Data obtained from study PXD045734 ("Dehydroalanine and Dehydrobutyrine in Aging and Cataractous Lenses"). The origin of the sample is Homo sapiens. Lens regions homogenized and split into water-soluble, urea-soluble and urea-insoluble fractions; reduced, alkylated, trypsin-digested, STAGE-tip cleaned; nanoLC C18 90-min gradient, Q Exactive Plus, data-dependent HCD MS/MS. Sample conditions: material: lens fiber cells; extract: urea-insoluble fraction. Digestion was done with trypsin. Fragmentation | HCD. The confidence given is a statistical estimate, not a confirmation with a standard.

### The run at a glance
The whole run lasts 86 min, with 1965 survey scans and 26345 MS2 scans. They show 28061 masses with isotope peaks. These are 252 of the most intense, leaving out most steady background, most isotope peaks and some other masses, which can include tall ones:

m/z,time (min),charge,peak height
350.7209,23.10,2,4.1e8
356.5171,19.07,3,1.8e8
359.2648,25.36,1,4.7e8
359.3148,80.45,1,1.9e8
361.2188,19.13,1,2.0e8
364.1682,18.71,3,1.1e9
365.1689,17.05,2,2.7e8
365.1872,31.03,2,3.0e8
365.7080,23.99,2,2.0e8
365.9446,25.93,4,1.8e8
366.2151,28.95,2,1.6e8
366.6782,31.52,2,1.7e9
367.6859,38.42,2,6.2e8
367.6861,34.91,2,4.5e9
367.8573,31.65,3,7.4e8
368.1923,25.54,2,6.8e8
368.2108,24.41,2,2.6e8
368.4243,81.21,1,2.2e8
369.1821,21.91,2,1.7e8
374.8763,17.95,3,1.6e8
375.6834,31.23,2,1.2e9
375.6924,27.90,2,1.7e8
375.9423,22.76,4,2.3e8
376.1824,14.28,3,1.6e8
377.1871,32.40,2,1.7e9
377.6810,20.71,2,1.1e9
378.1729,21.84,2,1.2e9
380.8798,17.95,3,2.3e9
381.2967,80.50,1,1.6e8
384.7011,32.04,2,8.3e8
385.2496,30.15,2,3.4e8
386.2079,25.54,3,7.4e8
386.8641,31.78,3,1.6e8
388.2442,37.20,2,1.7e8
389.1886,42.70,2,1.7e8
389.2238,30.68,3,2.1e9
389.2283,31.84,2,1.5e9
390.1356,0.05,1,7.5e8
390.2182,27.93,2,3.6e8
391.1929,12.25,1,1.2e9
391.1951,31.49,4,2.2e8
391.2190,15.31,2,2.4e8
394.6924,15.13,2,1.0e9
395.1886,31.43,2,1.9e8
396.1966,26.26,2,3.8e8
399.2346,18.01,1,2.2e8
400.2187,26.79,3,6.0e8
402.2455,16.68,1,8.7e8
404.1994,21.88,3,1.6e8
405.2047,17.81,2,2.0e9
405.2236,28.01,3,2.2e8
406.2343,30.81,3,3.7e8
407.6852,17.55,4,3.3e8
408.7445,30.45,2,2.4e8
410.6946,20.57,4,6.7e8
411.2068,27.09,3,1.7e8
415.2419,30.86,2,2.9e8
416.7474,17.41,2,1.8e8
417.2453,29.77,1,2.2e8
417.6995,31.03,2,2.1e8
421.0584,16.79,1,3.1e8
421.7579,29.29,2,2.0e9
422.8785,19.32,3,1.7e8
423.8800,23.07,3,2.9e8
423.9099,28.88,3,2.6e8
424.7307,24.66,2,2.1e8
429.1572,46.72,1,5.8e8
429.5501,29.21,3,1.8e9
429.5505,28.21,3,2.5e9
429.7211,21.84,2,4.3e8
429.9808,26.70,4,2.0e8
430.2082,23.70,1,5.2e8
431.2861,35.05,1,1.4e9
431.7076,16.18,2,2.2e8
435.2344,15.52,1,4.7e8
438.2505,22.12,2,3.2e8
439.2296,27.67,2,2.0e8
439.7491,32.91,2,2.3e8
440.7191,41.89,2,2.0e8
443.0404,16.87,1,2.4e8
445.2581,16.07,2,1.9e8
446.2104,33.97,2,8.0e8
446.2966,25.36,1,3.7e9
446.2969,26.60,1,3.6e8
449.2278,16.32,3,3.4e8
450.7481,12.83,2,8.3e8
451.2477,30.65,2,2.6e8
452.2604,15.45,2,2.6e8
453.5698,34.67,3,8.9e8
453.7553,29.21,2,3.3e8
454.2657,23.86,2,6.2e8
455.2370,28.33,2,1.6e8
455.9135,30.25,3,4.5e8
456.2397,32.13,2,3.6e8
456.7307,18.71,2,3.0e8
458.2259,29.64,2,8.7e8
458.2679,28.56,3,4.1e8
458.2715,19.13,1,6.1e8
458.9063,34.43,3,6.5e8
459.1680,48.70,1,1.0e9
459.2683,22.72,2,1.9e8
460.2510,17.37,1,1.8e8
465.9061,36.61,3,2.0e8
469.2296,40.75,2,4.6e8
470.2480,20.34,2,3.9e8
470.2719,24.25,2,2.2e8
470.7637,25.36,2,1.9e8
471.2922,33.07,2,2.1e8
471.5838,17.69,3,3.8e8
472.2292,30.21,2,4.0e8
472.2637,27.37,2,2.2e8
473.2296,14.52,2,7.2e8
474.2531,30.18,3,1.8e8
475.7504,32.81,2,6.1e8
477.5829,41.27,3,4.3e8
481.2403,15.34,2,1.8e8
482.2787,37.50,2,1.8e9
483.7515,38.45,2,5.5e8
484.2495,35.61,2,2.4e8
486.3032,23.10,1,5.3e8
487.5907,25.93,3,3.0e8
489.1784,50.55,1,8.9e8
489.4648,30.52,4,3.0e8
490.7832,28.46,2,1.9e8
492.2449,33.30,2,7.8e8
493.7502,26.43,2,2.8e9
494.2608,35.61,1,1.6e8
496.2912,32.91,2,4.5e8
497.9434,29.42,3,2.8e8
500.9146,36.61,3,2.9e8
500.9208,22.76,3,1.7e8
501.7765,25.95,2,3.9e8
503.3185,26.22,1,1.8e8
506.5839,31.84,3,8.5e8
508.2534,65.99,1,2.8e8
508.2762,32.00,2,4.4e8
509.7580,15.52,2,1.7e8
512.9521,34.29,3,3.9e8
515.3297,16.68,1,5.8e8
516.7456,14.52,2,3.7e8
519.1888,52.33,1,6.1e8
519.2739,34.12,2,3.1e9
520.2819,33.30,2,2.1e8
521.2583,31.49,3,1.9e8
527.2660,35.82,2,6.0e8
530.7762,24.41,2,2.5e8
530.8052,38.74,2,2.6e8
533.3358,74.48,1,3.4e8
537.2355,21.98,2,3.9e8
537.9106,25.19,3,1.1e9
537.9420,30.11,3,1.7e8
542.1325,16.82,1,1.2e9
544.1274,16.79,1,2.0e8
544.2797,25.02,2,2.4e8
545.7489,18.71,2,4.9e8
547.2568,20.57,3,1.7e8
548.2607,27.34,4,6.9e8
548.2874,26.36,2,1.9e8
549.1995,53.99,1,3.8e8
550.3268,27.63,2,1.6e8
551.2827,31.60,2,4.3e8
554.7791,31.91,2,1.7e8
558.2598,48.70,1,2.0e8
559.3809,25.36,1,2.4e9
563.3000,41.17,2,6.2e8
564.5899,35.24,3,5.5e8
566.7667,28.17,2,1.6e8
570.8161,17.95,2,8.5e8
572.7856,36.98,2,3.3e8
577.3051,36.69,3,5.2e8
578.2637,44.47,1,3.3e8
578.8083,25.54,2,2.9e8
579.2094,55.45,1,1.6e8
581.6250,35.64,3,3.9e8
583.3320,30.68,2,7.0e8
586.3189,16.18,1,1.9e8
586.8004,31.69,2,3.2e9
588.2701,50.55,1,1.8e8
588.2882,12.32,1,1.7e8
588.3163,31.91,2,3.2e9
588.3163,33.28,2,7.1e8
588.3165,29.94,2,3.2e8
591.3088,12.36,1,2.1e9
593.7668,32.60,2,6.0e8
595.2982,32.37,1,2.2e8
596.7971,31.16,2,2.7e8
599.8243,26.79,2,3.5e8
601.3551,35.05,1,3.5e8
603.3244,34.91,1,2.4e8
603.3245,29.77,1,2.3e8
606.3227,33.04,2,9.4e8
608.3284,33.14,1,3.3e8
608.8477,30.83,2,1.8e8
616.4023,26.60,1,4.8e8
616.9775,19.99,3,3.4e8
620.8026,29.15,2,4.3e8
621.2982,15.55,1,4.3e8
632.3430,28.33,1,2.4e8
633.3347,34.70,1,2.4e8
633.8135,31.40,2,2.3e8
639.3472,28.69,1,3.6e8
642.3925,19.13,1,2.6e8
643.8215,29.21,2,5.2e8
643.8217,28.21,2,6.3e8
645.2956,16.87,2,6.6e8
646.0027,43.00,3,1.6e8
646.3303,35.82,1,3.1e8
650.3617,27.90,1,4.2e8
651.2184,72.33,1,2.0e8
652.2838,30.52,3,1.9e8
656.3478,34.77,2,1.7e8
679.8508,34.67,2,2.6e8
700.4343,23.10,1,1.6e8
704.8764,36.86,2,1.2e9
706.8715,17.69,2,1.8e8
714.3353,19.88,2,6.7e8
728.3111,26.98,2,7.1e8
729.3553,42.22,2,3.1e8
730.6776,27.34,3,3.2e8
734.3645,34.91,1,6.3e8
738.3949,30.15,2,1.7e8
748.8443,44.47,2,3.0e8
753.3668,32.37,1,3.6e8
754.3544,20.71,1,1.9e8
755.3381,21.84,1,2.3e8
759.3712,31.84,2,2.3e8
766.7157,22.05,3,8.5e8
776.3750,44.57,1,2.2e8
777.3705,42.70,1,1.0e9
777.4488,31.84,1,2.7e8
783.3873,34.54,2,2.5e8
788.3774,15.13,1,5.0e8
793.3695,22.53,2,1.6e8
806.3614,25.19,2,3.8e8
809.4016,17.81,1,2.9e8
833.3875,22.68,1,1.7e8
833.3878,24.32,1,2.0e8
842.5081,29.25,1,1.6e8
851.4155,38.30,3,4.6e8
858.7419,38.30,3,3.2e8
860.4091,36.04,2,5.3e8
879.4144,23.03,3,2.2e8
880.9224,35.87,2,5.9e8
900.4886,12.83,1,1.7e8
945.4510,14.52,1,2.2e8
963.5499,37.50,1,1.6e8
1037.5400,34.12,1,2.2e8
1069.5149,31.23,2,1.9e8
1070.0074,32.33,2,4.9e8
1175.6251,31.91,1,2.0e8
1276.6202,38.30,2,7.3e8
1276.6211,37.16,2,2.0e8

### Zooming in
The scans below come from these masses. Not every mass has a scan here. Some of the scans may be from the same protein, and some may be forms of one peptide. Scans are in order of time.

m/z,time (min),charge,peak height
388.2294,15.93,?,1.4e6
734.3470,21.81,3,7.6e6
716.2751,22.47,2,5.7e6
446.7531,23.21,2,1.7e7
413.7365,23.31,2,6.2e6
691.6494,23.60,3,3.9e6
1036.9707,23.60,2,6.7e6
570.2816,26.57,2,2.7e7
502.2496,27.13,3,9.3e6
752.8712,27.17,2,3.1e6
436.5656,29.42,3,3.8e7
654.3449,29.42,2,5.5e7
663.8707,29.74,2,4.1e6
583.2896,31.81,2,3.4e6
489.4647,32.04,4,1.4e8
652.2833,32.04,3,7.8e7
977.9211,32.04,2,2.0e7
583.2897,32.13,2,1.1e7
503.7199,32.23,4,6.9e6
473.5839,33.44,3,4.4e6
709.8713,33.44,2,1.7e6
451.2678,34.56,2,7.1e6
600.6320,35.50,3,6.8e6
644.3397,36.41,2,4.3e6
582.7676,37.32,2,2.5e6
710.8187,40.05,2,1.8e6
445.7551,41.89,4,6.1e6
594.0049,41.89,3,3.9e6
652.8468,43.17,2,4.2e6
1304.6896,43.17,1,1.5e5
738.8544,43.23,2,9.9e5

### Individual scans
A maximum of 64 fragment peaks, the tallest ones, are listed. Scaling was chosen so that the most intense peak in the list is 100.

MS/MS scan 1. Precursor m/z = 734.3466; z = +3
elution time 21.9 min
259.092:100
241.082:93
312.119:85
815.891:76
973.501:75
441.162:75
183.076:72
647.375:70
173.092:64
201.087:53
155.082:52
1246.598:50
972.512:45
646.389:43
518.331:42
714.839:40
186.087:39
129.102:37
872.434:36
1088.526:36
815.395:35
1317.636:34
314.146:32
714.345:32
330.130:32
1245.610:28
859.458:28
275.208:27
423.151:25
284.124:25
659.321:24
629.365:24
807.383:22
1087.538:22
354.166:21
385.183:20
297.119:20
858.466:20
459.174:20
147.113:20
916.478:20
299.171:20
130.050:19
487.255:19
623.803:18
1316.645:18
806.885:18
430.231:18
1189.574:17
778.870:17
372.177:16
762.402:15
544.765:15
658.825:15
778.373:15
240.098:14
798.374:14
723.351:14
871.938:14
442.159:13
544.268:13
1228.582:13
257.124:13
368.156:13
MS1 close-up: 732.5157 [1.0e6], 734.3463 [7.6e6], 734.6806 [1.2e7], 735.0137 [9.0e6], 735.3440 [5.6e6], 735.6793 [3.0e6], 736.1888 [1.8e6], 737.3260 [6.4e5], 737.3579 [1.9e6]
Fragment assignments:
mz,ion
147.113,y1 +K
275.208,y2 +K
518.331,y5 +GSV
647.375,y6 +Q[+0.9840]
762.402,y7 +D
859.458,y8 +P
430.231,y8^2
916.478,y9 +G
973.501,y10 +G
487.255,y10^2
1087.538,y11 +N
544.268,y11^2
1245.610,y13 +GT
1316.645,y14 +A
658.825,y14^2
815.395,y17^2 +GQQ
871.938,y18^2 +L
201.087,b2 +EA
330.130,b3 +E
459.174,b4 +E
129.102,y1-H2O
629.365,y6-H2O
1228.582,y13-NH3
714.345,y15-NH3^2
778.373,y16-NH3^2
806.885,y17-NH3^2
183.076,b2-H2O
312.119,b3-H2O
441.162,b4-H2O
173.092,a2
155.082,internal-GP
186.087,internal-GQ
241.082,internal-EE-H2O
257.124,internal-QQ
259.092,internal-EE
299.171,internal-LGQ
314.146,internal-GQQ
354.166,internal-EEL-H2O
372.177,internal-EEL
385.183,internal-GQQA
544.765,y11^2+i
778.870,y16-NH3^2+i
807.383,y17-NH3^2+i
Putative IDs: {"EAEELGQQAGTNGGPDQ[+0.9840]GSVKK": 0.95}
Source protein: Gap junction alpha-8 protein (GJA8, P48165)

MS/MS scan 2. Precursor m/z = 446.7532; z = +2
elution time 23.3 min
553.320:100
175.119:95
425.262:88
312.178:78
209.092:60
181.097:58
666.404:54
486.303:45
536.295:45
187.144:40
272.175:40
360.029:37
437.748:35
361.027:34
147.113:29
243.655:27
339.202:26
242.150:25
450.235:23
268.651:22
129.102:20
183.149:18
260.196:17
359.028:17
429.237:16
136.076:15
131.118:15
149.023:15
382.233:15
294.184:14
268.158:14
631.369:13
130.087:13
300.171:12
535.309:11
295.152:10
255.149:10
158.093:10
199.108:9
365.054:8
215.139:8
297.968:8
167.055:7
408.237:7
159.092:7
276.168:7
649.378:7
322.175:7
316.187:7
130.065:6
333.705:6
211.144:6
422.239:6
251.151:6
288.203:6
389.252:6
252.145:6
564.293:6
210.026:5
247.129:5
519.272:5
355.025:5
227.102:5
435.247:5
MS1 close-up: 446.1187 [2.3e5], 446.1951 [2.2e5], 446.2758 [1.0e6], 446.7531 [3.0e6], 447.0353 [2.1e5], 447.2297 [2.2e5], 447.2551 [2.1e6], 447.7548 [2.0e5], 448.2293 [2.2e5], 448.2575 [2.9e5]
Fragment assignments:
mz,ion
175.119,y1 +R
312.178,y2 +H
425.262,y3 +L
553.320,y4 +Q
666.404,y5 +I
333.705,y5^2
382.233,y6^2 +P
227.102,b2 +EP
158.093,y1-NH3
295.152,y2-NH3
408.237,y3-NH3
535.309,y4-H2O
536.295,y4-NH3
268.651,y4-NH3^2
649.378,y5-NH3
209.092,b2-H2O
322.175,b3-H2O
450.235,b4-H2O
199.108,a2
437.748,parent-H2O^2
183.149,internal-PI-CO
211.144,internal-PI
242.150,internal-IQ
251.151,internal-LH
339.202,internal-PIQ
Putative IDs: {"EPIQLHR": 0.99}
Source protein: Carbonic anhydrase 4 (CA4, P22748)

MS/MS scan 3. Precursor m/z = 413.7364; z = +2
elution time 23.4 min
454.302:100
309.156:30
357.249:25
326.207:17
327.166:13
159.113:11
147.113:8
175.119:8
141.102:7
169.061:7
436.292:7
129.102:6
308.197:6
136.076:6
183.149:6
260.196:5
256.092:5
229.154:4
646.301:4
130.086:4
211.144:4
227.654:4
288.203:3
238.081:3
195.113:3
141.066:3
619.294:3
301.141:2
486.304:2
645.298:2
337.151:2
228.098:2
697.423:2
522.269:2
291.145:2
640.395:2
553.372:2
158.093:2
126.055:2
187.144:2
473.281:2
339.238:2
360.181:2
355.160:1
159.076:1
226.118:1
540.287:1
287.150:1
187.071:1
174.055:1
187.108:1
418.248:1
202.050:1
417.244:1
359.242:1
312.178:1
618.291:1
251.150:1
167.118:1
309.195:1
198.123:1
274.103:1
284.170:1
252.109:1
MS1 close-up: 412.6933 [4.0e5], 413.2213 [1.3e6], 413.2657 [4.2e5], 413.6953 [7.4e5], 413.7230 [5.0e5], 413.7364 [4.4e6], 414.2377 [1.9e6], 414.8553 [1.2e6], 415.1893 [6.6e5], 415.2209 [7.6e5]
Fragment assignments:
mz,ion
147.113,y1 +K
260.196,y2 +L
357.249,y3 +P
454.302,y4 +P
227.654,y4^2
553.372,y5 +V
697.423,y7 +GS
187.071,b2 +EG
274.103,b3 +S
129.102,y1-H2O
130.086,y1-NH3
339.238,y3-H2O
436.292,y4-H2O
169.061,b2-H2O
256.092,b3-H2O
355.160,b4-H2O
159.076,a2
159.113,internal-SV-CO
167.118,internal-PP-CO
183.149,internal-PL-CO
187.108,internal-SV
195.113,internal-PP
211.144,internal-PL
308.197,internal-PPL
Putative IDs: {"EGSVPPLK": 0.99}
Source protein: Cell adhesion molecule 3 (CADM3, Q8N126)

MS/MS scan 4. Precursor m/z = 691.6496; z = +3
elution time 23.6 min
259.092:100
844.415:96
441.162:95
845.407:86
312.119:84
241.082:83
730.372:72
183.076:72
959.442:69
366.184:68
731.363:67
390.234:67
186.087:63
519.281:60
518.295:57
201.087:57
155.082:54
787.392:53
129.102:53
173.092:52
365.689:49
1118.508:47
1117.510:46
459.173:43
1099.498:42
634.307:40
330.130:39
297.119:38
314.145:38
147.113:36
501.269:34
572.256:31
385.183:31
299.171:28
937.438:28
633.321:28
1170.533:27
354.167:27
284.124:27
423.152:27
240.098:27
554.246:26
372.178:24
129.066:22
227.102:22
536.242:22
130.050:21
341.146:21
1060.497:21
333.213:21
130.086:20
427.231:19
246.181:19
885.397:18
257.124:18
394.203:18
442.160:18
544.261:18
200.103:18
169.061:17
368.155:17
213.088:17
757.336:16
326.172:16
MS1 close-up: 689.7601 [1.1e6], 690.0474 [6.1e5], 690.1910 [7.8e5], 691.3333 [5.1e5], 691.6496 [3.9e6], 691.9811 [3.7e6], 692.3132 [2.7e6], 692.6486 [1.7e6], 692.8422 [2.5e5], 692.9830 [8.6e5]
Relative to scan 1, this peptide measures about 128.09 Da lighter. Shared peaks include scan 1's b2, b3, b4 and y1. Moved by the same mass: scan 1's y5 to 390.234 (y4 here), y11 to 959.442 (y10 here), y13 to 1117.510 (y12 here).
Fragment assignments:
mz,ion
147.113,y1 +K
246.181,y2 +V
333.213,y3 +S
390.234,y4 +G
518.295,y5 +Q
633.321,y6 +D
730.372,y7 +P
365.689,y7^2
787.392,y8 +G
394.203,y8^2
844.415,y9 +G
959.442,y10 +N[+0.9840]
1060.497,y11 +T
1117.510,y12 +G
201.087,b2 +EA
330.130,b3 +E
459.173,b4 +E
572.256,b5 +L
757.336,b7 +GQ
885.397,b8 +Q
129.102,y1-H2O
130.086,y1-NH3
501.269,y5-NH3
1099.498,y12-H2O
1170.533,y13-H2O
183.076,b2-H2O
312.119,b3-H2O
441.162,b4-H2O
554.246,b5-H2O
173.092,a2
544.261,a5
129.066,internal-AG
155.082,internal-GP
186.087,internal-GQ
200.103,internal-QA
213.088,internal-PD
241.082,internal-EE-H2O
257.124,internal-QQ
259.092,internal-EE
299.171,internal-LGQ
314.145,internal-GQQ
341.146,internal-PDQ
354.167,internal-EEL-H2O
372.178,internal-EEL
385.183,internal-GQQA
427.231,internal-LGQQ
1118.508,y12+i
Putative IDs: {"EAEELGQQAGTN[+0.9840]GGPDQGSVK": 0.98}
Source protein: Gap junction alpha-8 protein (GJA8, P48165)

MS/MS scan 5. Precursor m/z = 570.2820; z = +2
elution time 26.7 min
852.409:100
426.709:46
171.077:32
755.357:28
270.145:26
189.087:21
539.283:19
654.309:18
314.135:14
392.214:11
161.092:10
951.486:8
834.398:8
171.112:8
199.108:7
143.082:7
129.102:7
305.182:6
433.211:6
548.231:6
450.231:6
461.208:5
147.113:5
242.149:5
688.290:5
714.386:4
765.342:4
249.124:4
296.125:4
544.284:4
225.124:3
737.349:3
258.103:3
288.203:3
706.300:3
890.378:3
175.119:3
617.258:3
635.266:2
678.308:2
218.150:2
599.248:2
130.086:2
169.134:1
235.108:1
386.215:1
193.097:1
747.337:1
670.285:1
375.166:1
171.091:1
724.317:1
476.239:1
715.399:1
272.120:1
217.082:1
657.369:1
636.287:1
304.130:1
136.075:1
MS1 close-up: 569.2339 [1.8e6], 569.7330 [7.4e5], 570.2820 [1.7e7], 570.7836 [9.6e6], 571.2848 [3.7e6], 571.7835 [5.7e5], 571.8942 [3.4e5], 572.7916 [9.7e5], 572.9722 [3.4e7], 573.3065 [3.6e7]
Fragment assignments:
mz,ion
147.113,y1 +K
218.150,y2 +A
305.182,y3 +S
392.214,y4 +S
539.283,y5 +F
270.145,y5^2
654.309,y6 +D
755.357,y7 +T
852.409,y8 +P
426.709,y8^2
951.486,y9 +V
476.239,y9^2
189.087,b2 +ST
129.102,y1-H2O
130.086,y1-NH3
737.349,y7-H2O
834.398,y8-H2O
171.077,b2-H2O
161.092,a2
171.112,internal-PT-CO
199.108,internal-PT
217.082,internal-TD
235.108,internal-FS
296.125,internal-PTD-H2O
314.135,internal-PTD
548.231,internal-PTDFS
635.266,internal-PTDFSS
Putative IDs: {"STVPTDFSSAK": 0.99}
Source protein: Leukocyte surface antigen CD47 (CD47, Q08722)

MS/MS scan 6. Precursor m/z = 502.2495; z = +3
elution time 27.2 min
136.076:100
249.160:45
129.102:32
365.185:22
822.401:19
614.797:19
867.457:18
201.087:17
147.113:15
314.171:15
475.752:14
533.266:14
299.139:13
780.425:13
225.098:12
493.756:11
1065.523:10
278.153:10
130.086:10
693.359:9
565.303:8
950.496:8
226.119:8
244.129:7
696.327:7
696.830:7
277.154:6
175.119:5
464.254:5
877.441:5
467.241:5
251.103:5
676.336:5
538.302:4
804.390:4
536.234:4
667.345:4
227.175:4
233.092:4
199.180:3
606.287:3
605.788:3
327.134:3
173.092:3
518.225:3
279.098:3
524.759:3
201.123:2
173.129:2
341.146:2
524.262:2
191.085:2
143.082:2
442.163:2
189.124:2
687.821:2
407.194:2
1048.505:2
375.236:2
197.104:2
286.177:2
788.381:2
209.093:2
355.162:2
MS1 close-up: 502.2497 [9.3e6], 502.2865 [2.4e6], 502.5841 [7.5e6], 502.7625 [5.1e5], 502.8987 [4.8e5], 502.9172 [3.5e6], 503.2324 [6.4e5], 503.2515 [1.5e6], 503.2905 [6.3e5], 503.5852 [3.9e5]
Fragment assignments:
mz,ion
147.113,y1 +K
278.153,y2 +M
365.185,y3 +S
464.254,y4 +V
565.303,y5 +T
693.359,y6 +Q
822.401,y7 +E
950.496,y8 +K
475.752,y8^2
1065.523,y9 +D
533.266,y9^2
614.797,y10^2 +Y
696.327,y11^2 +Y
277.154,b2 +LY
129.102,y1-H2O
130.086,y1-NH3
676.336,y6-NH3
804.390,y7-H2O
467.241,y8-NH3^2
1048.505,y9-NH3
524.262,y9-H2O^2
606.287,y10-NH3^2
687.821,y11-NH3^2
605.788,b10-NH3^2
249.160,a2
173.129,internal-TV-CO
201.123,internal-TV
244.129,internal-DK
251.103,internal-YD-CO
279.098,internal-YD
299.139,internal-YY-CO
327.134,internal-YY
407.194,internal-YDK
442.163,internal-YYD
536.234,internal-YDKE
136.076,immonium Y
524.759,y9-H2O^2+i
696.830,y11^2+i
Putative IDs: {"LYYDKEQTVSMK": 0.99}
Source protein: Carbonic anhydrase 4 (CA4, P22748)
Probable co-eluting peptide: HSLEYSLR/2 at m/z 502.76, with y1 175.119, b2 225.098, y3 375.236, y4 538.302, y5 667.345, y6 780.425, y7 867.457

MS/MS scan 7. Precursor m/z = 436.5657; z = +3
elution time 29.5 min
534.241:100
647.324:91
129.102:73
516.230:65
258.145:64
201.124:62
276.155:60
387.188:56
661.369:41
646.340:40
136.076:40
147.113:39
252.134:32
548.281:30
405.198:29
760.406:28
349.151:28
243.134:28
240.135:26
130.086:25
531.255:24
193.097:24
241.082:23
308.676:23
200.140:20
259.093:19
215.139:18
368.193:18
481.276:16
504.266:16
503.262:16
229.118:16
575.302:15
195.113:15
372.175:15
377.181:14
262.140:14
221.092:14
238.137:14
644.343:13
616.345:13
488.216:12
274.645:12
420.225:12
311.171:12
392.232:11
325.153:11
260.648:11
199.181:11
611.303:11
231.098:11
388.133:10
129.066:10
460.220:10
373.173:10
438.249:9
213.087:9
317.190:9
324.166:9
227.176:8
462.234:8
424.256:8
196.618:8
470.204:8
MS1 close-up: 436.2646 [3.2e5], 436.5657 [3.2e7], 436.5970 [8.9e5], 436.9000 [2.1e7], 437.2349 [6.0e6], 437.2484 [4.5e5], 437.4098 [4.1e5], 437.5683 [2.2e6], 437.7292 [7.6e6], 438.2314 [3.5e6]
Fragment assignments:
mz,ion
147.113,y1 +K
276.155,y2 +E
405.198,y3 +E
534.241,y4 +E
647.324,y5 +L
324.166,y5^2
760.406,y6 +L
200.140,b2 +AK
420.225,b4 +GY
548.281,b5 +Q
274.645,b5^2
661.369,b6 +L
129.102,y1-H2O
130.086,y1-NH3
258.145,y2-H2O
387.188,y3-H2O
516.230,y4-H2O
240.135,b3-NH3
531.255,b5-NH3
644.343,b6-NH3
392.232,a4
193.097,internal-GY-CO
199.181,internal-LL-CO
215.139,internal-LE-CO
221.092,internal-GY
227.176,internal-LL
231.098,internal-EE-CO
241.082,internal-EE-H2O
243.134,internal-LE
259.093,internal-EE
349.151,internal-GYQ
372.175,internal-LEE
388.133,internal-EEE
462.234,internal-GYQL
136.076,immonium Y
Putative IDs: {"AKGYQLLEEEK": 0.99}
Source protein: Gap junction alpha-8 protein (GJA8, P48165)

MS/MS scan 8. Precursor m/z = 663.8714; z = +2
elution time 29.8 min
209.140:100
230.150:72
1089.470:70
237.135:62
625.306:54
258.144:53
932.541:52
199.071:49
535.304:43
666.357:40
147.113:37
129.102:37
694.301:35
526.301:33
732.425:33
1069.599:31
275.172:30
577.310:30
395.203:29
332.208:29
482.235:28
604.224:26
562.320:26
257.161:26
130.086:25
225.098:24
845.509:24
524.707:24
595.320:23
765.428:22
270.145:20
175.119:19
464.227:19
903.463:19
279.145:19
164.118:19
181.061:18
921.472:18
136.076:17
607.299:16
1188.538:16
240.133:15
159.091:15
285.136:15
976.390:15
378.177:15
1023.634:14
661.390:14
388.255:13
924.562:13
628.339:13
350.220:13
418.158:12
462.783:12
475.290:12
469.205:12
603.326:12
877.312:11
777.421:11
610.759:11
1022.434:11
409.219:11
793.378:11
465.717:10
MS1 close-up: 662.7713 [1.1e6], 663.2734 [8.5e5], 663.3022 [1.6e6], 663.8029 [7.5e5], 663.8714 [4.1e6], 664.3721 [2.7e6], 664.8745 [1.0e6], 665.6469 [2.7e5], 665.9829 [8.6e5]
Fragment assignments:
mz,ion
147.113,y1 +K
275.172,y2 +Q
388.255,y3 +I
475.290,y4 +S
562.320,y5 +S
661.390,y6 +V
732.425,y7 +A
845.509,y8 +I
932.541,y9 +S
1069.599,y10 +H
535.304,y10^2
258.144,b2 +[+57.0215]-SL
395.203,b3 +H
482.235,b4 +S
595.320,b5 +I
666.357,b6 +A
765.428,b7 +V
129.102,y1-H2O
130.086,y1-NH3
257.161,y2-H2O
526.301,y10-H2O^2
240.133,b2-H2O
464.227,b4-H2O
577.310,b5-H2O
921.472,b9-H2O
230.150,a2
225.098,internal-HS
409.219,internal-HSIA
Putative IDs: {"[+57.0215]-SLHSIAVSSIQK": 0.75}
Source protein: Gap junction alpha-8 protein (GJA8, P48165), if the peptide is right

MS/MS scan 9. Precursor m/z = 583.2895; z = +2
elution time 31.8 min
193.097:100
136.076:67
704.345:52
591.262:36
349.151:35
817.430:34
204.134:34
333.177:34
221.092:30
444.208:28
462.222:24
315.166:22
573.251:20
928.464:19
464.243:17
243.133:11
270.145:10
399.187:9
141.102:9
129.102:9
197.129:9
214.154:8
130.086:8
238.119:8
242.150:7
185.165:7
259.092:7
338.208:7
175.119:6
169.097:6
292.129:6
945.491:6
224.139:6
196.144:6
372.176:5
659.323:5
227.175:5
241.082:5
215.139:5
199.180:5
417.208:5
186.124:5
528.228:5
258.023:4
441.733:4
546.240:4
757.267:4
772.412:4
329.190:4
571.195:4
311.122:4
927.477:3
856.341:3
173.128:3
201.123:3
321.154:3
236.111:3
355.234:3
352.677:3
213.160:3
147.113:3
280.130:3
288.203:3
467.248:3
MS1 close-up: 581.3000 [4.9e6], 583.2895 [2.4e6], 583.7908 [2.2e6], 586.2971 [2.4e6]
Fragment assignments:
mz,ion
147.113,y1 +K
333.177,y2 +E[+57.0215]
462.222,y3 +E
591.262,y4 +E
704.345,y5 +L
352.677,y5^2
817.430,y6 +L
945.491,y7 +Q
221.092,b2 +GY
349.151,b3 +Q
129.102,y1-H2O
130.086,y1-NH3
315.166,y2-H2O
444.208,y3-H2O
573.251,y4-H2O
927.477,y7-H2O
928.464,y7-NH3
464.243,y7-H2O^2
193.097,a2
321.154,a3
199.180,internal-LL-CO
214.154,internal-QL-CO
215.139,internal-LE-CO
227.175,internal-LL
241.082,internal-EE-H2O
242.150,internal-QL
243.133,internal-LE
259.092,internal-EE
292.129,internal-YQ
355.234,internal-QLL
372.176,internal-LEE
136.076,immonium Y
Putative IDs: {"GYQLLEEE[+57.0215]K": 0.70}
Source protein: Gap junction alpha-8 protein (GJA8, P48165), if the peptide is right

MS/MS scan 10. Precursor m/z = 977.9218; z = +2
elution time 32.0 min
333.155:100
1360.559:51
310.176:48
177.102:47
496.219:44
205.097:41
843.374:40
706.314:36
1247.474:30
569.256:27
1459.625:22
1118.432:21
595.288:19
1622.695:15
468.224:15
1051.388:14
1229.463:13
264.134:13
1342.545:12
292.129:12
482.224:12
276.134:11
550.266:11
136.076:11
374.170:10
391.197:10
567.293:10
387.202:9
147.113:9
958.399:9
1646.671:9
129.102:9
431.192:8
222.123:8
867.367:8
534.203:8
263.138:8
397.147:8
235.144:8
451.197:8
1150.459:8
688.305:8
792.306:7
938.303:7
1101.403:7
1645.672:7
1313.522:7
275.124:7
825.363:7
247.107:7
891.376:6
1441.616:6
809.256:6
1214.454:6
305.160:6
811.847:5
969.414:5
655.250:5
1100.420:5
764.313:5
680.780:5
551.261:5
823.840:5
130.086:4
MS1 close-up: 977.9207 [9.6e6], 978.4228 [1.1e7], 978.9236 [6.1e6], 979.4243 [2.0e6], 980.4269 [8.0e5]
Fragment assignments:
mz,ion
147.113,y1 +K
310.176,y2 +Y
482.224,y4 +GD
569.256,y5 +S
706.314,y6 +H
843.374,y7 +H
958.399,y8 +D
1118.432,y9 +C[+57.0215]
1247.474,y10 +E
1360.559,y11 +L
680.780,y11^2
1459.625,y12 +V
1622.695,y13 +Y
811.847,y13^2
205.097,b2 +GF
333.155,b3 +Q
496.219,b4 +Y
595.288,b5 +V
1645.672,b14
129.102,y1-H2O
130.086,y1-NH3
688.305,y6-H2O
825.363,y7-H2O
1100.420,y9-H2O
1101.403,y9-NH3
1229.463,y10-H2O
1342.545,y11-H2O
1441.616,y12-H2O
867.367,y14-NH3^2
177.102,a2
305.160,a3
468.224,a4
567.293,a5
969.414,parent-NH3^2
235.144,internal-YV-CO
263.138,internal-YV
264.134,internal-QY-CO
275.124,internal-HH
276.134,internal-FQ
292.129,internal-QY
391.197,internal-QYV
397.147,internal-HSGD
136.076,immonium Y
1646.671,b14+i
Putative IDs: {"GFQYVLEC[+57.0215]DHHSGDYK": 0.99}
Source protein: Beta-crystallin A4 (CRYBA4, P53673)

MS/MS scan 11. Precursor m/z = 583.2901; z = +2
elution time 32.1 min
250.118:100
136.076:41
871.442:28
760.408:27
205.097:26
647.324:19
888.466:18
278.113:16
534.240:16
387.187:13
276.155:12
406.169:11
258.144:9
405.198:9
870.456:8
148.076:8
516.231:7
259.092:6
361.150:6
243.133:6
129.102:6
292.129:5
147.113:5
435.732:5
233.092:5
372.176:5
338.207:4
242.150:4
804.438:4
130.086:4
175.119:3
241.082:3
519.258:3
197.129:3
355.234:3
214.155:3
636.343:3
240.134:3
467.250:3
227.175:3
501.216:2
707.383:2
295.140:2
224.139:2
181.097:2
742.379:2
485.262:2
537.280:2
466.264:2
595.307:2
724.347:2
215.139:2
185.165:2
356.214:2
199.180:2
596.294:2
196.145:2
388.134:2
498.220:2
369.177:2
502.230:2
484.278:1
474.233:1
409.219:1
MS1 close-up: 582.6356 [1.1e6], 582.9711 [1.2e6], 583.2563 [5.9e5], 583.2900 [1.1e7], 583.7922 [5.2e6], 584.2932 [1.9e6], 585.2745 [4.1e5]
Against scan 7, the neutral mass is about 142.11 Da lighter. Recurring here: that scan's y1, y2, y3, y4, y5 and y6. Shifted by that mass: scan 7's b4 to 278.113 (b2 here), b5 to 406.169 (b3 here), b6 to 519.258 (b4 here).
Fragment assignments:
mz,ion
147.113,y1 +K
276.155,y2 +E
405.198,y3 +E
534.240,y4 +E
647.324,y5 +L
760.408,y6 +L
888.466,y7 +Q
278.113,b2 +[+57.0215]-GY
406.169,b3 +Q
519.258,b4 +L
129.102,y1-H2O
130.086,y1-NH3
258.144,y2-H2O
387.187,y3-H2O
516.231,y4-H2O
870.456,y7-H2O
871.442,y7-NH3
435.732,y7-H2O^2
502.230,b4-NH3
250.118,a2
199.180,internal-LL-CO
214.155,internal-QL-CO
215.139,internal-LE-CO
227.175,internal-LL
241.082,internal-EE-H2O
242.150,internal-QL
243.133,internal-LE
259.092,internal-EE
292.129,internal-YQ
355.234,internal-QLL
372.176,internal-LEE
388.134,internal-EEE
484.278,internal-QLLE
485.262,internal-LLEE
501.216,internal-LEEE
136.076,immonium Y
Putative IDs: {"[+57.0215]-GYQLLEEEK": 0.65}
Source protein: Gap junction alpha-8 protein (GJA8, P48165), if the peptide is right

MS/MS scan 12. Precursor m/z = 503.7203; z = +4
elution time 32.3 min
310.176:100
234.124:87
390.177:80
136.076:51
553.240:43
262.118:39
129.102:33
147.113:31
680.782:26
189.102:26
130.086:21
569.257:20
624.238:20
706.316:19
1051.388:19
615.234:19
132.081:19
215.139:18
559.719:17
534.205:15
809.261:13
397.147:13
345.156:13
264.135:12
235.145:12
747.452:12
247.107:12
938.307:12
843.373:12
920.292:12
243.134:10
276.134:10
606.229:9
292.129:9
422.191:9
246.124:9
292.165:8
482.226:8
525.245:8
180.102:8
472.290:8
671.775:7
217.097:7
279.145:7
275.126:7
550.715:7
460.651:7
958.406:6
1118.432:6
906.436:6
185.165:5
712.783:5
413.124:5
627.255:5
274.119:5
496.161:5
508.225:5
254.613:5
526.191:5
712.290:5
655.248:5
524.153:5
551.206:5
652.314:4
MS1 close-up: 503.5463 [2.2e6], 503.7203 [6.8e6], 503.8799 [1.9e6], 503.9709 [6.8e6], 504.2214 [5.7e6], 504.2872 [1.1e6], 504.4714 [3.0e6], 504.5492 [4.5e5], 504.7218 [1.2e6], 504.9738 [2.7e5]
Against scan 10, this peptide measures about 57.02 Da heavier. Shared peaks include that scan's y2, y4, y5, y6, y7, y8, y9 and y11^2. Shifted by that mass: that scan's b2 to 262.118, b3 to 390.177, b4 to 553.240, b5 to 652.314.
Fragment assignments:
mz,ion
147.113,y1 +K
310.176,y2 +Y
482.226,y4 +GD
569.257,y5 +S
706.316,y6 +H
843.373,y7 +H
422.191,y7^2
958.406,y8 +D
1118.432,y9 +C[+57.0215]
559.719,y9^2
624.238,y10^2 +E
680.782,y11^2 +L
262.118,b2 +[+57.0215]-GF
390.177,b3 +Q
553.240,b4 +Y
652.314,b5 +V
129.102,y1-H2O
130.086,y1-NH3
292.165,y2-H2O
550.715,y9-H2O^2
551.206,y9-NH3^2
615.234,y10-H2O^2
671.775,y11-H2O^2
234.124,a2
525.245,a4
215.139,internal-LE-CO
243.134,internal-LE
264.135,internal-QY-CO
275.126,internal-HH
276.134,internal-FQ
292.129,internal-QY
397.147,internal-HSGD
413.124,internal-C[+57.0215]DH
136.076,immonium Y
Putative IDs: {"[+57.0215]-GFQYVLEC[+57.0215]DHHSGDYK": 0.75}
Source protein: Beta-crystallin A4 (CRYBA4, P53673), if the peptide is right

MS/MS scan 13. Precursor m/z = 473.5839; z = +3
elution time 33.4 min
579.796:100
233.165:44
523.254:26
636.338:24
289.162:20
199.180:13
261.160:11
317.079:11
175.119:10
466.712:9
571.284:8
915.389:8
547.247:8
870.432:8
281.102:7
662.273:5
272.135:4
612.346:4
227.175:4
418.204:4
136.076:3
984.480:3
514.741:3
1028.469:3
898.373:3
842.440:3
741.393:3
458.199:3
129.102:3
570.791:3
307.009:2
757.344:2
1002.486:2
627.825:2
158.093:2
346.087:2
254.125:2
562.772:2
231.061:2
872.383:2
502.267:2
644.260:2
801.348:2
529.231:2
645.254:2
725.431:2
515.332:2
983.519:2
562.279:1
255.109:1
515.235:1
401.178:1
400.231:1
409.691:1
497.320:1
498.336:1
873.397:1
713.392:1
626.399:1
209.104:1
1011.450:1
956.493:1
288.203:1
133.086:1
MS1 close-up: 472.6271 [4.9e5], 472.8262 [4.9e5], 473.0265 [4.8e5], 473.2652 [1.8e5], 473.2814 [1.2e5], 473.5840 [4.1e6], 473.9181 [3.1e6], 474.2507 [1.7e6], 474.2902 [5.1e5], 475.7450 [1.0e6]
Fragment assignments:
mz,ion
175.119,y1 +R
289.162,y2 +N
418.204,y3 +E
547.247,y4 +E
662.273,y5 +N[+0.9840]
409.691,y6^2 +R
466.712,y7^2 +N
523.254,y8^2 +I
579.796,y9^2 +L
636.338,y10^2 +L
261.160,b2 +FL
158.093,y1-NH3
272.135,y2-NH3
401.178,y3-NH3
529.231,y4-H2O
644.260,y5-H2O
801.348,y6-NH3
915.389,y7-NH3
458.199,y7-NH3^2
1028.469,y8-NH3
514.741,y8-NH3^2
570.791,y9-H2O^2
571.284,y9-NH3^2
627.825,y10-NH3^2
233.165,a2
199.180,internal-LL-CO
227.175,internal-LL
497.320,internal-LINR
Putative IDs: {"FLLINRN[+0.9840]EENR": 0.99}
Source protein: Solute carrier family 2, facilitated glucose transporter member 1 (SLC2A1, P11166)

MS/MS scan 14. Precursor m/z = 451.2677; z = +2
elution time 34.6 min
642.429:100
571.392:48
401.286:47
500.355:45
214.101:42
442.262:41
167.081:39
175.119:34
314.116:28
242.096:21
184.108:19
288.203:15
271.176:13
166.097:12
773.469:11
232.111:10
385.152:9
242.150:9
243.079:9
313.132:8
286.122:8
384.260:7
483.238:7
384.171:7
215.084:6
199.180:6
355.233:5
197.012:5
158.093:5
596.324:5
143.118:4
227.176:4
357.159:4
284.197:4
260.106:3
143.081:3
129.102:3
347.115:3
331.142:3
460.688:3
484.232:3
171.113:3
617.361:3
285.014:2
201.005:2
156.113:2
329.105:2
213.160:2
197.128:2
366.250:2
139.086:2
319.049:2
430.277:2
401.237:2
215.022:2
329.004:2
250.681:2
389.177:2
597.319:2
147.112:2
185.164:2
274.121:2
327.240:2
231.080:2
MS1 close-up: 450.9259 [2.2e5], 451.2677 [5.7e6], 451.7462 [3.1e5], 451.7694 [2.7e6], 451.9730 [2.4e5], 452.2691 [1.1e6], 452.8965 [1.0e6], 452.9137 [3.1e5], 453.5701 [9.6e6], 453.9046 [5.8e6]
Fragment assignments:
mz,ion
175.119,y1 +R
288.203,y2 +L
401.286,y3 +L
500.355,y4 +V
250.681,y4^2
571.392,y5 +A
642.429,y6 +A
773.469,y7 +M
260.106,b2 +QM
331.142,b3 +A
158.093,y1-NH3
271.176,y2-NH3
384.260,y3-NH3
242.096,b2-H2O
243.079,b2-NH3
313.132,b3-H2O
314.116,b3-NH3
384.171,b4-H2O
385.152,b4-NH3
483.238,b5-H2O
596.324,b6-H2O
232.111,a2
442.262,parent-H2O^2
143.081,internal-AA
143.118,internal-AV-CO
171.113,internal-AV
185.164,internal-VL-CO
199.180,internal-LL-CO
213.160,internal-VL
227.176,internal-LL
242.150,internal-AAV
274.121,internal-MAA
284.197,internal-AVL
355.233,internal-AAVL
Putative IDs: {"QMAAVLLR": 0.99}
Source protein: Importin-5 (IPO5, O00410)

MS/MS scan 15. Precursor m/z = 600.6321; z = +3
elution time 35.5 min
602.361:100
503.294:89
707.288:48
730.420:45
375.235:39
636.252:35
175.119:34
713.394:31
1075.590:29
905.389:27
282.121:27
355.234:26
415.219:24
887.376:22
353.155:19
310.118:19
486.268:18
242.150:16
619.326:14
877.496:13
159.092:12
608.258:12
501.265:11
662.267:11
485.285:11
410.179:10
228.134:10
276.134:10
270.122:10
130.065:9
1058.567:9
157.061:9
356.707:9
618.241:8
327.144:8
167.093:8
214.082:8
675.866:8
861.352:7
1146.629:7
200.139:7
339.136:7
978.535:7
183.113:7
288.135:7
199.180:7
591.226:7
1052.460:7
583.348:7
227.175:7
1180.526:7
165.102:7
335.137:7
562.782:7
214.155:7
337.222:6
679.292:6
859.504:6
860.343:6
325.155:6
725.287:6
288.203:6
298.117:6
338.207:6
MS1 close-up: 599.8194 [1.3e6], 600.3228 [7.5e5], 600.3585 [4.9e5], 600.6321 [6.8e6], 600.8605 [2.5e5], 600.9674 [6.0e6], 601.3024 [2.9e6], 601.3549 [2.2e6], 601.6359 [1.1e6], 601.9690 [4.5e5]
Fragment assignments:
mz,ion
175.119,y1 +R
288.203,y2 +I
375.235,y3 +S
503.294,y4 +Q
602.361,y5 +V
730.420,y6 +Q
877.496,y7 +F
978.535,y8 +T
1075.590,y9 +P
1146.629,y10 +A
485.285,y4-H2O
486.268,y4-NH3
713.394,y6-NH3
356.707,y6-H2O^2
1058.567,y9-NH3
298.117,b2-H2O
636.252,b5-H2O
707.288,b6-H2O
905.389,b8-H2O
1052.460,b9-H2O
1180.526,b10-H2O
288.135,a2
200.139,internal-QV-CO
228.134,internal-QV
276.134,internal-FQ
282.121,internal-SH[+57.0215]
353.155,internal-SH[+57.0215]A
410.179,internal-GSH[+57.0215]A
159.092,immonium W
Putative IDs: {"EWGSH[+57.0215]APTFQVQSIR": 0.55, "[+57.0215]-EWGSHAPTFQVQSIR": 0.05}
Source protein: Beta-crystallin A4 (CRYBA4, P53673), if the peptide is right

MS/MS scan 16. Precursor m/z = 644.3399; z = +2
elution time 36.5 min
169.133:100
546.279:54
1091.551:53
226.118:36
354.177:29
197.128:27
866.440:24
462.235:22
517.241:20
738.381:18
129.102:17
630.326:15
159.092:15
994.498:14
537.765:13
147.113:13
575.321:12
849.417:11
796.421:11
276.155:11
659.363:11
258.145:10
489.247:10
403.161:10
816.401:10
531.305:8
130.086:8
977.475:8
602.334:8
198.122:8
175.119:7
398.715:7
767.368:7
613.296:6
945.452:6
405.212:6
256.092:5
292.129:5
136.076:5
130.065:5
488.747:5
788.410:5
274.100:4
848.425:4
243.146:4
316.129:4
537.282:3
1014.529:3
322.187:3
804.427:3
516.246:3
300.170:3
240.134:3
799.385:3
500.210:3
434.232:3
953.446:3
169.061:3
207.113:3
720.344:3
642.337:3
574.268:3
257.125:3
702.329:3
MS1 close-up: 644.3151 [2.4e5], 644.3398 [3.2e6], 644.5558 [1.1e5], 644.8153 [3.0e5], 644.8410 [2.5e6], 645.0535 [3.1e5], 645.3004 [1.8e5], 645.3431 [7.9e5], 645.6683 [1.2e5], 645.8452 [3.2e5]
Fragment assignments:
mz,ion
147.113,y1 +K
276.155,y2 +E
462.235,y3 +W
575.321,y4 +L
738.381,y5 +Y
866.440,y6 +Q
994.498,y7 +Q
1091.551,y8 +P
546.279,y8^2
197.128,b2 +PV
129.102,y1-H2O
130.086,y1-NH3
258.145,y2-H2O
848.425,y6-H2O
849.417,y6-NH3
977.475,y7-NH3
488.747,y7-H2O^2
537.765,y8-NH3^2
405.212,b4-NH3
169.133,a2
198.122,internal-PQ-CO
226.118,internal-PQ
257.125,internal-QQ
292.129,internal-QY
300.170,internal-LW
316.129,internal-WE
354.177,internal-PQQ
517.241,internal-PQQY
630.326,internal-PQQYL
816.401,internal-PQQYLW
136.076,immonium Y
159.092,immonium W
Putative IDs: {"PVPQQYLWEK": 0.99}
Source protein: Cell adhesion molecule 3 (CADM3, Q8N126)

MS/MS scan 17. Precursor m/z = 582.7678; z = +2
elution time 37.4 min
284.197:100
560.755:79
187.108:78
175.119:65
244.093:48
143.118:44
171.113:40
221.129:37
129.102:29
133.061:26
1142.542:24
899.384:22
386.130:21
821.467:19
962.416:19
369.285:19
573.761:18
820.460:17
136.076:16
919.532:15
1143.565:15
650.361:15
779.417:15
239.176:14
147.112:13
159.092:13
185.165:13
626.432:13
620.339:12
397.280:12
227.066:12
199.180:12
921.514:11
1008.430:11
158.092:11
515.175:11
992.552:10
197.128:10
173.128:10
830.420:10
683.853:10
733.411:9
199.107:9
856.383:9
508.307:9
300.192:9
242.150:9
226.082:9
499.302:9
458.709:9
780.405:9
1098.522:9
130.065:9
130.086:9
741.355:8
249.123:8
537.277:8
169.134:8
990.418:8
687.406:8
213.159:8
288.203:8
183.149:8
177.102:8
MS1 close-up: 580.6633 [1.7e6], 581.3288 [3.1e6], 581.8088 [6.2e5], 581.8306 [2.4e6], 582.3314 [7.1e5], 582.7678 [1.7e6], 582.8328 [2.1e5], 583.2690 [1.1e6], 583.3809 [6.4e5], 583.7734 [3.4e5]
Fragment assignments:
mz,ion
175.119,y1 +R
537.277,y5
650.361,y6 +I
458.709,y8^2 +D[+21.9819]E
249.123,b2 +TF
386.130,b3 +D[+21.9819]
515.175,b4 +E
990.418,b9
158.092,y1-NH3
899.384,y8-NH3
221.129,a2
962.416,a9
573.761,parent-H2O^2
Putative IDs: {"TFDEIASGFR, carrying a sodium ion in place of a proton (+21.982 Da) at an undetermined site": 0.90}
Source protein: Solute carrier family 2, facilitated glucose transporter member 1 (SLC2A1, P11166)

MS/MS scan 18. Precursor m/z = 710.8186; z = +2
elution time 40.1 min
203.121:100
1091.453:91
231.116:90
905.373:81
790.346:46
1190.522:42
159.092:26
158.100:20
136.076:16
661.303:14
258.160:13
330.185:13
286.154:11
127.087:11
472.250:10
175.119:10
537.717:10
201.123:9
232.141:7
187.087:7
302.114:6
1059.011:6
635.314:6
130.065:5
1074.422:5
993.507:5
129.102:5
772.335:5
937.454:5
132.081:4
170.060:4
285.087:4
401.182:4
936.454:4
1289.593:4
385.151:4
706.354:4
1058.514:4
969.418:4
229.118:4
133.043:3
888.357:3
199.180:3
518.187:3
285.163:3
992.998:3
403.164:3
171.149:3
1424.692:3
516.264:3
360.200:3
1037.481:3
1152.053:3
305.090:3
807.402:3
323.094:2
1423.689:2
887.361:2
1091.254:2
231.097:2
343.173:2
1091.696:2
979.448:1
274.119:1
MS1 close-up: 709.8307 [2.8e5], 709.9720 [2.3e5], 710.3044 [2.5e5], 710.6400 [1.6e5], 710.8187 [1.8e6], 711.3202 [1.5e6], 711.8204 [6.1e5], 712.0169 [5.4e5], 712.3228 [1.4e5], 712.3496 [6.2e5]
Fragment assignments:
mz,ion
175.119,y1 +R
232.141,y2 +G
360.200,y3 +Q
661.303,y6 +D[-18.0106]GF
790.346,y7 +E
905.373,y8 +D
1091.453,y9 +W
1190.522,y10 +V
1289.593,y11 +V
231.116,b2 +MV
330.185,b3 +V
516.264,b4 +W
343.173,y3-NH3
772.335,y7-H2O
887.361,y8-H2O
888.357,y8-NH3
1074.422,y9-NH3
537.717,y9-NH3^2
203.121,a2
258.160,internal-VW-CO
274.119,internal-WD-CO
286.154,internal-VW
302.114,internal-WD
401.182,internal-VWD
159.092,immonium W
Putative IDs: {"MVVWDED[-18.0106]GFQGR": 0.85}
Source protein: Beta-crystallin A4 (CRYBA4, P53673)

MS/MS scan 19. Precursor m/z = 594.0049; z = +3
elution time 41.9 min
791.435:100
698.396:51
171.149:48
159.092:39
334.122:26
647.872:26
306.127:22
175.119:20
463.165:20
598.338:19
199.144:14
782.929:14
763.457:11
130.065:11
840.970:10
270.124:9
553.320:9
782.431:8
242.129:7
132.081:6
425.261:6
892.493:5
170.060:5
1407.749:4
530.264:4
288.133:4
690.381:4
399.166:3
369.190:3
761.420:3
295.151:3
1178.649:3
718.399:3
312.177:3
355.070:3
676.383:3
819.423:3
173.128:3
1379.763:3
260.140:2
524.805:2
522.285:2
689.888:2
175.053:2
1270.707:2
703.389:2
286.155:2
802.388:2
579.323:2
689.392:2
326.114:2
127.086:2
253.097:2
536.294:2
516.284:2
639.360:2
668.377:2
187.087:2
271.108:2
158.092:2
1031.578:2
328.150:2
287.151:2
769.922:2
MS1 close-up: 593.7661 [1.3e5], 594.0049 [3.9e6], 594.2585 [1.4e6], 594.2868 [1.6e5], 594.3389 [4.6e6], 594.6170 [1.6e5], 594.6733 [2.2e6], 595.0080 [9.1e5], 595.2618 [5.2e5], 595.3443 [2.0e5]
Compared with scan 2, the neutral mass is about 887.50 Da heavier. Recurring here: scan 2's y1, y2, y3 and y4.
Fragment assignments:
mz,ion
175.119,y1 +R
312.177,y2 +H
425.261,y3 +L
553.320,y4 +Q
763.457,y6 +PI
892.493,y7 +E
524.805,y8^2 +R
598.338,y9^2 +F
647.872,y10^2 +V
698.396,y11^2 +T
791.435,y12^2 +W
840.970,y13^2 +V
199.144,b2 +VV
158.092,y1-NH3
295.151,y2-NH3
536.294,y4-NH3
1031.578,y8-NH3
1178.649,y9-NH3
639.360,y10-NH3^2
689.392,y11-H2O^2
689.888,y11-NH3^2
782.431,y12-H2O^2
782.929,y12-NH3^2
171.149,a2
260.140,internal-WT-CO
270.124,internal-WT-H2O
286.155,internal-VW
288.133,internal-WT
159.092,immonium W
Putative IDs: {"VVWTVFREPIQLHR": 0.99}
Source protein: Carbonic anhydrase 4 (CA4, P22748)

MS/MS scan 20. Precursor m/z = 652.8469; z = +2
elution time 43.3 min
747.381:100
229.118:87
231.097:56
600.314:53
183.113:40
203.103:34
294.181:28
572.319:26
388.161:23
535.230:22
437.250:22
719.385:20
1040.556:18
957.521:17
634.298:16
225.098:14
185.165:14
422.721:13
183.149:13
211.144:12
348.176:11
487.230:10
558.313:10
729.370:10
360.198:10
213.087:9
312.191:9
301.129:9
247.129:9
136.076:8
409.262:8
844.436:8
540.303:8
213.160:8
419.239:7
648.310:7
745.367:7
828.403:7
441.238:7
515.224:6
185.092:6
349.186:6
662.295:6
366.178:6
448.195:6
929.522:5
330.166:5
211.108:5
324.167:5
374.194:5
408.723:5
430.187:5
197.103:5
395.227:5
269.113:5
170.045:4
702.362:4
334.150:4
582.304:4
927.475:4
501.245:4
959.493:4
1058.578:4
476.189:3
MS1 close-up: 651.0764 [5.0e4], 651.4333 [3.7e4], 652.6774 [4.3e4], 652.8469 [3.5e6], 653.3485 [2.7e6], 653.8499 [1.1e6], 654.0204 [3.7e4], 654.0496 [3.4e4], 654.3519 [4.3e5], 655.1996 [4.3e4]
Fragment assignments:
mz,ion
247.129,y2 +EV
348.176,y3 +T
558.313,y5 +PL
213.160,b2 +IV
437.250,b4 +SH
600.314,b5 +Y
747.381,b6 +F
374.194,b6^2
844.436,b7 +P
422.721,b7^2
957.521,b8 +L
229.118,y2-H2O
330.166,y3-H2O
540.303,y5-H2O
419.239,b4-H2O
582.304,b5-H2O
729.370,b6-H2O
1040.556,b9-H2O
185.165,a2
572.319,a5
719.385,a6
929.522,a8
183.149,internal-PL-CO
197.103,internal-SH-CO
203.103,internal-TE-CO
211.144,internal-PL
213.087,internal-TE-H2O
225.098,internal-SH
231.097,internal-TE
294.181,internal-PLT-H2O
301.129,internal-HY
312.191,internal-PLT
324.167,internal-VSH
388.161,internal-SHY
441.238,internal-PLTE
448.195,internal-HYF
487.230,internal-VSHY
535.230,internal-SHYF
136.076,immonium Y
Putative IDs: {"IVSHYFPLTEV": 0.99}
Source protein: Gap junction alpha-8 protein (GJA8, P48165)

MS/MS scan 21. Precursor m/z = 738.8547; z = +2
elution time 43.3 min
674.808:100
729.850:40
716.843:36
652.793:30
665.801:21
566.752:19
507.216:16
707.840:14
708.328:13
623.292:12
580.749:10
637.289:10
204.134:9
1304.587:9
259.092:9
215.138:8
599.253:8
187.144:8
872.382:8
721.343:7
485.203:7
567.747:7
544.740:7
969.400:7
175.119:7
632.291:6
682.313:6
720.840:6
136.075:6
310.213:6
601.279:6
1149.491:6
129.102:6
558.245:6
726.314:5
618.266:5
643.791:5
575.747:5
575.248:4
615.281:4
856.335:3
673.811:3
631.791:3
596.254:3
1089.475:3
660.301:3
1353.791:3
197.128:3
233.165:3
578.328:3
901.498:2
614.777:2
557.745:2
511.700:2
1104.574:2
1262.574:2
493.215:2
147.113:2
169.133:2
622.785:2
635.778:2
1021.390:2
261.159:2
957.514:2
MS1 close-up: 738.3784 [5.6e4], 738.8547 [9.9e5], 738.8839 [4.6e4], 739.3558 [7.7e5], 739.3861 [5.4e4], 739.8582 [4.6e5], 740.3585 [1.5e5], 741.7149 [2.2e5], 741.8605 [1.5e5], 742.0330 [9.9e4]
Fragment assignments:
mz,ion
147.113,y1 +K
204.134,y2 +G
578.328,y5 +NFL
1149.491,y9
575.248,y9^2
1262.574,y10 +I
631.791,y10^2
682.313,y11^2 +T
215.138,b2 +LT
129.102,y1-H2O
622.785,y10-H2O^2
197.128,b2-H2O
310.213,b3-H2O
187.144,a2
729.850,parent-H2O^2
575.747,y9^2+i
Putative IDs: {"LTIFEQENFLGK, carrying a calcium ion in place of two protons (+37.947 Da) at an undetermined site": 0.75}
Source protein: Beta-crystallin A4 (CRYBA4, P53673), if the peptide is right

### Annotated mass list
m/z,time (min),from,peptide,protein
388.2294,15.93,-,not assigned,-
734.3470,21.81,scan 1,EAEELGQQAGTNGGPDQ[+0.9840]GSVKK,GJA8
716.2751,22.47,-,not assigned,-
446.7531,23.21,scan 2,EPIQLHR,CA4
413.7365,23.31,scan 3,EGSVPPLK,CADM3
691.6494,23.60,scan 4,EAEELGQQAGTN[+0.9840]GGPDQGSVK,GJA8
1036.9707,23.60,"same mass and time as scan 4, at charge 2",EAEELGQQAGTN[+0.9840]GGPDQGSVK,GJA8
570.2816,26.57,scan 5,STVPTDFSSAK,CD47
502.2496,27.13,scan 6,LYYDKEQTVSMK,CA4
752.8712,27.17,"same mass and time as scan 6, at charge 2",LYYDKEQTVSMK,CA4
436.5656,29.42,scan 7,AKGYQLLEEEK,GJA8
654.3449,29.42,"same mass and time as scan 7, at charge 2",AKGYQLLEEEK,GJA8
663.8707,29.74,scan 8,[+57.0215]-SLHSIAVSSIQK (uncertain),"GJA8, if the peptide is right"
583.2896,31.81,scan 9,GYQLLEEE[+57.0215]K (uncertain),"GJA8, if the peptide is right"
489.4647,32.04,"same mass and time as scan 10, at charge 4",GFQYVLEC[+57.0215]DHHSGDYK,CRYBA4
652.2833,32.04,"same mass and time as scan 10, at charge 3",GFQYVLEC[+57.0215]DHHSGDYK,CRYBA4
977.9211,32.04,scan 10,GFQYVLEC[+57.0215]DHHSGDYK,CRYBA4
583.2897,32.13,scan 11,[+57.0215]-GYQLLEEEK (uncertain),"GJA8, if the peptide is right"
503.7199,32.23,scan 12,[+57.0215]-GFQYVLEC[+57.0215]DHHSGDYK (uncertain),"CRYBA4, if the peptide is right"
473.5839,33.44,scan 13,FLLINRN[+0.9840]EENR,SLC2A1
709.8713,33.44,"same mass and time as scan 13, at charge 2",FLLINRN[+0.9840]EENR,SLC2A1
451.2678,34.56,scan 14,QMAAVLLR,IPO5
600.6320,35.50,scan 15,EWGSH[+57.0215]APTFQVQSIR (uncertain),"CRYBA4, if the peptide is right"
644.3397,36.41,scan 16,PVPQQYLWEK,CADM3
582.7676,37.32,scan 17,TFDEIASGFR + a sodium ion in place of a proton (+21.982 Da) (site open),SLC2A1
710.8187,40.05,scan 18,MVVWDED[-18.0106]GFQGR,CRYBA4
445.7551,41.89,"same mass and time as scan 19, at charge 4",VVWTVFREPIQLHR,CA4
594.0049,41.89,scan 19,VVWTVFREPIQLHR,CA4
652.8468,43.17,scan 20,IVSHYFPLTEV,GJA8
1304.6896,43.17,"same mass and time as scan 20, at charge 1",IVSHYFPLTEV,GJA8
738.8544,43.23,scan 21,LTIFEQENFLGK with a calcium ion in place of two protons (+37.947 Da) (unlocalised) (uncertain),"CRYBA4, if the peptide is right"

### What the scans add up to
- Scans 1, 4, 7 and 20: 4 peptides of Gap junction alpha-8 protein (GJA8, P48165). These scans cover residues 110-131 and 263-284 of its 433 residues. Scans 8, 9 and 11 may belong here too.
- Scans 2, 6 and 19: 3 peptides of Carbonic anhydrase 4 (CA4, P22748). These scans cover residues 233-246 and 256-267 of its 312 residues.
- Scans 3 and 16: 2 peptides of Cell adhesion molecule 3 (CADM3, Q8N126). These scans cover residues 260-277 of its 398 residues.
- Scans 10 and 18: 2 peptides of Beta-crystallin A4 (CRYBA4, P53673). These scans cover residues 14-25 and 159-174 of its 196 residues. Scans 12, 15 and 21 may belong here too.
- Scans 13 and 17: 2 peptides of Solute carrier family 2, facilitated glucose transporter member 1 (SLC2A1, P11166). These scans cover residues 213-223 and 459-468 of its 492 residues.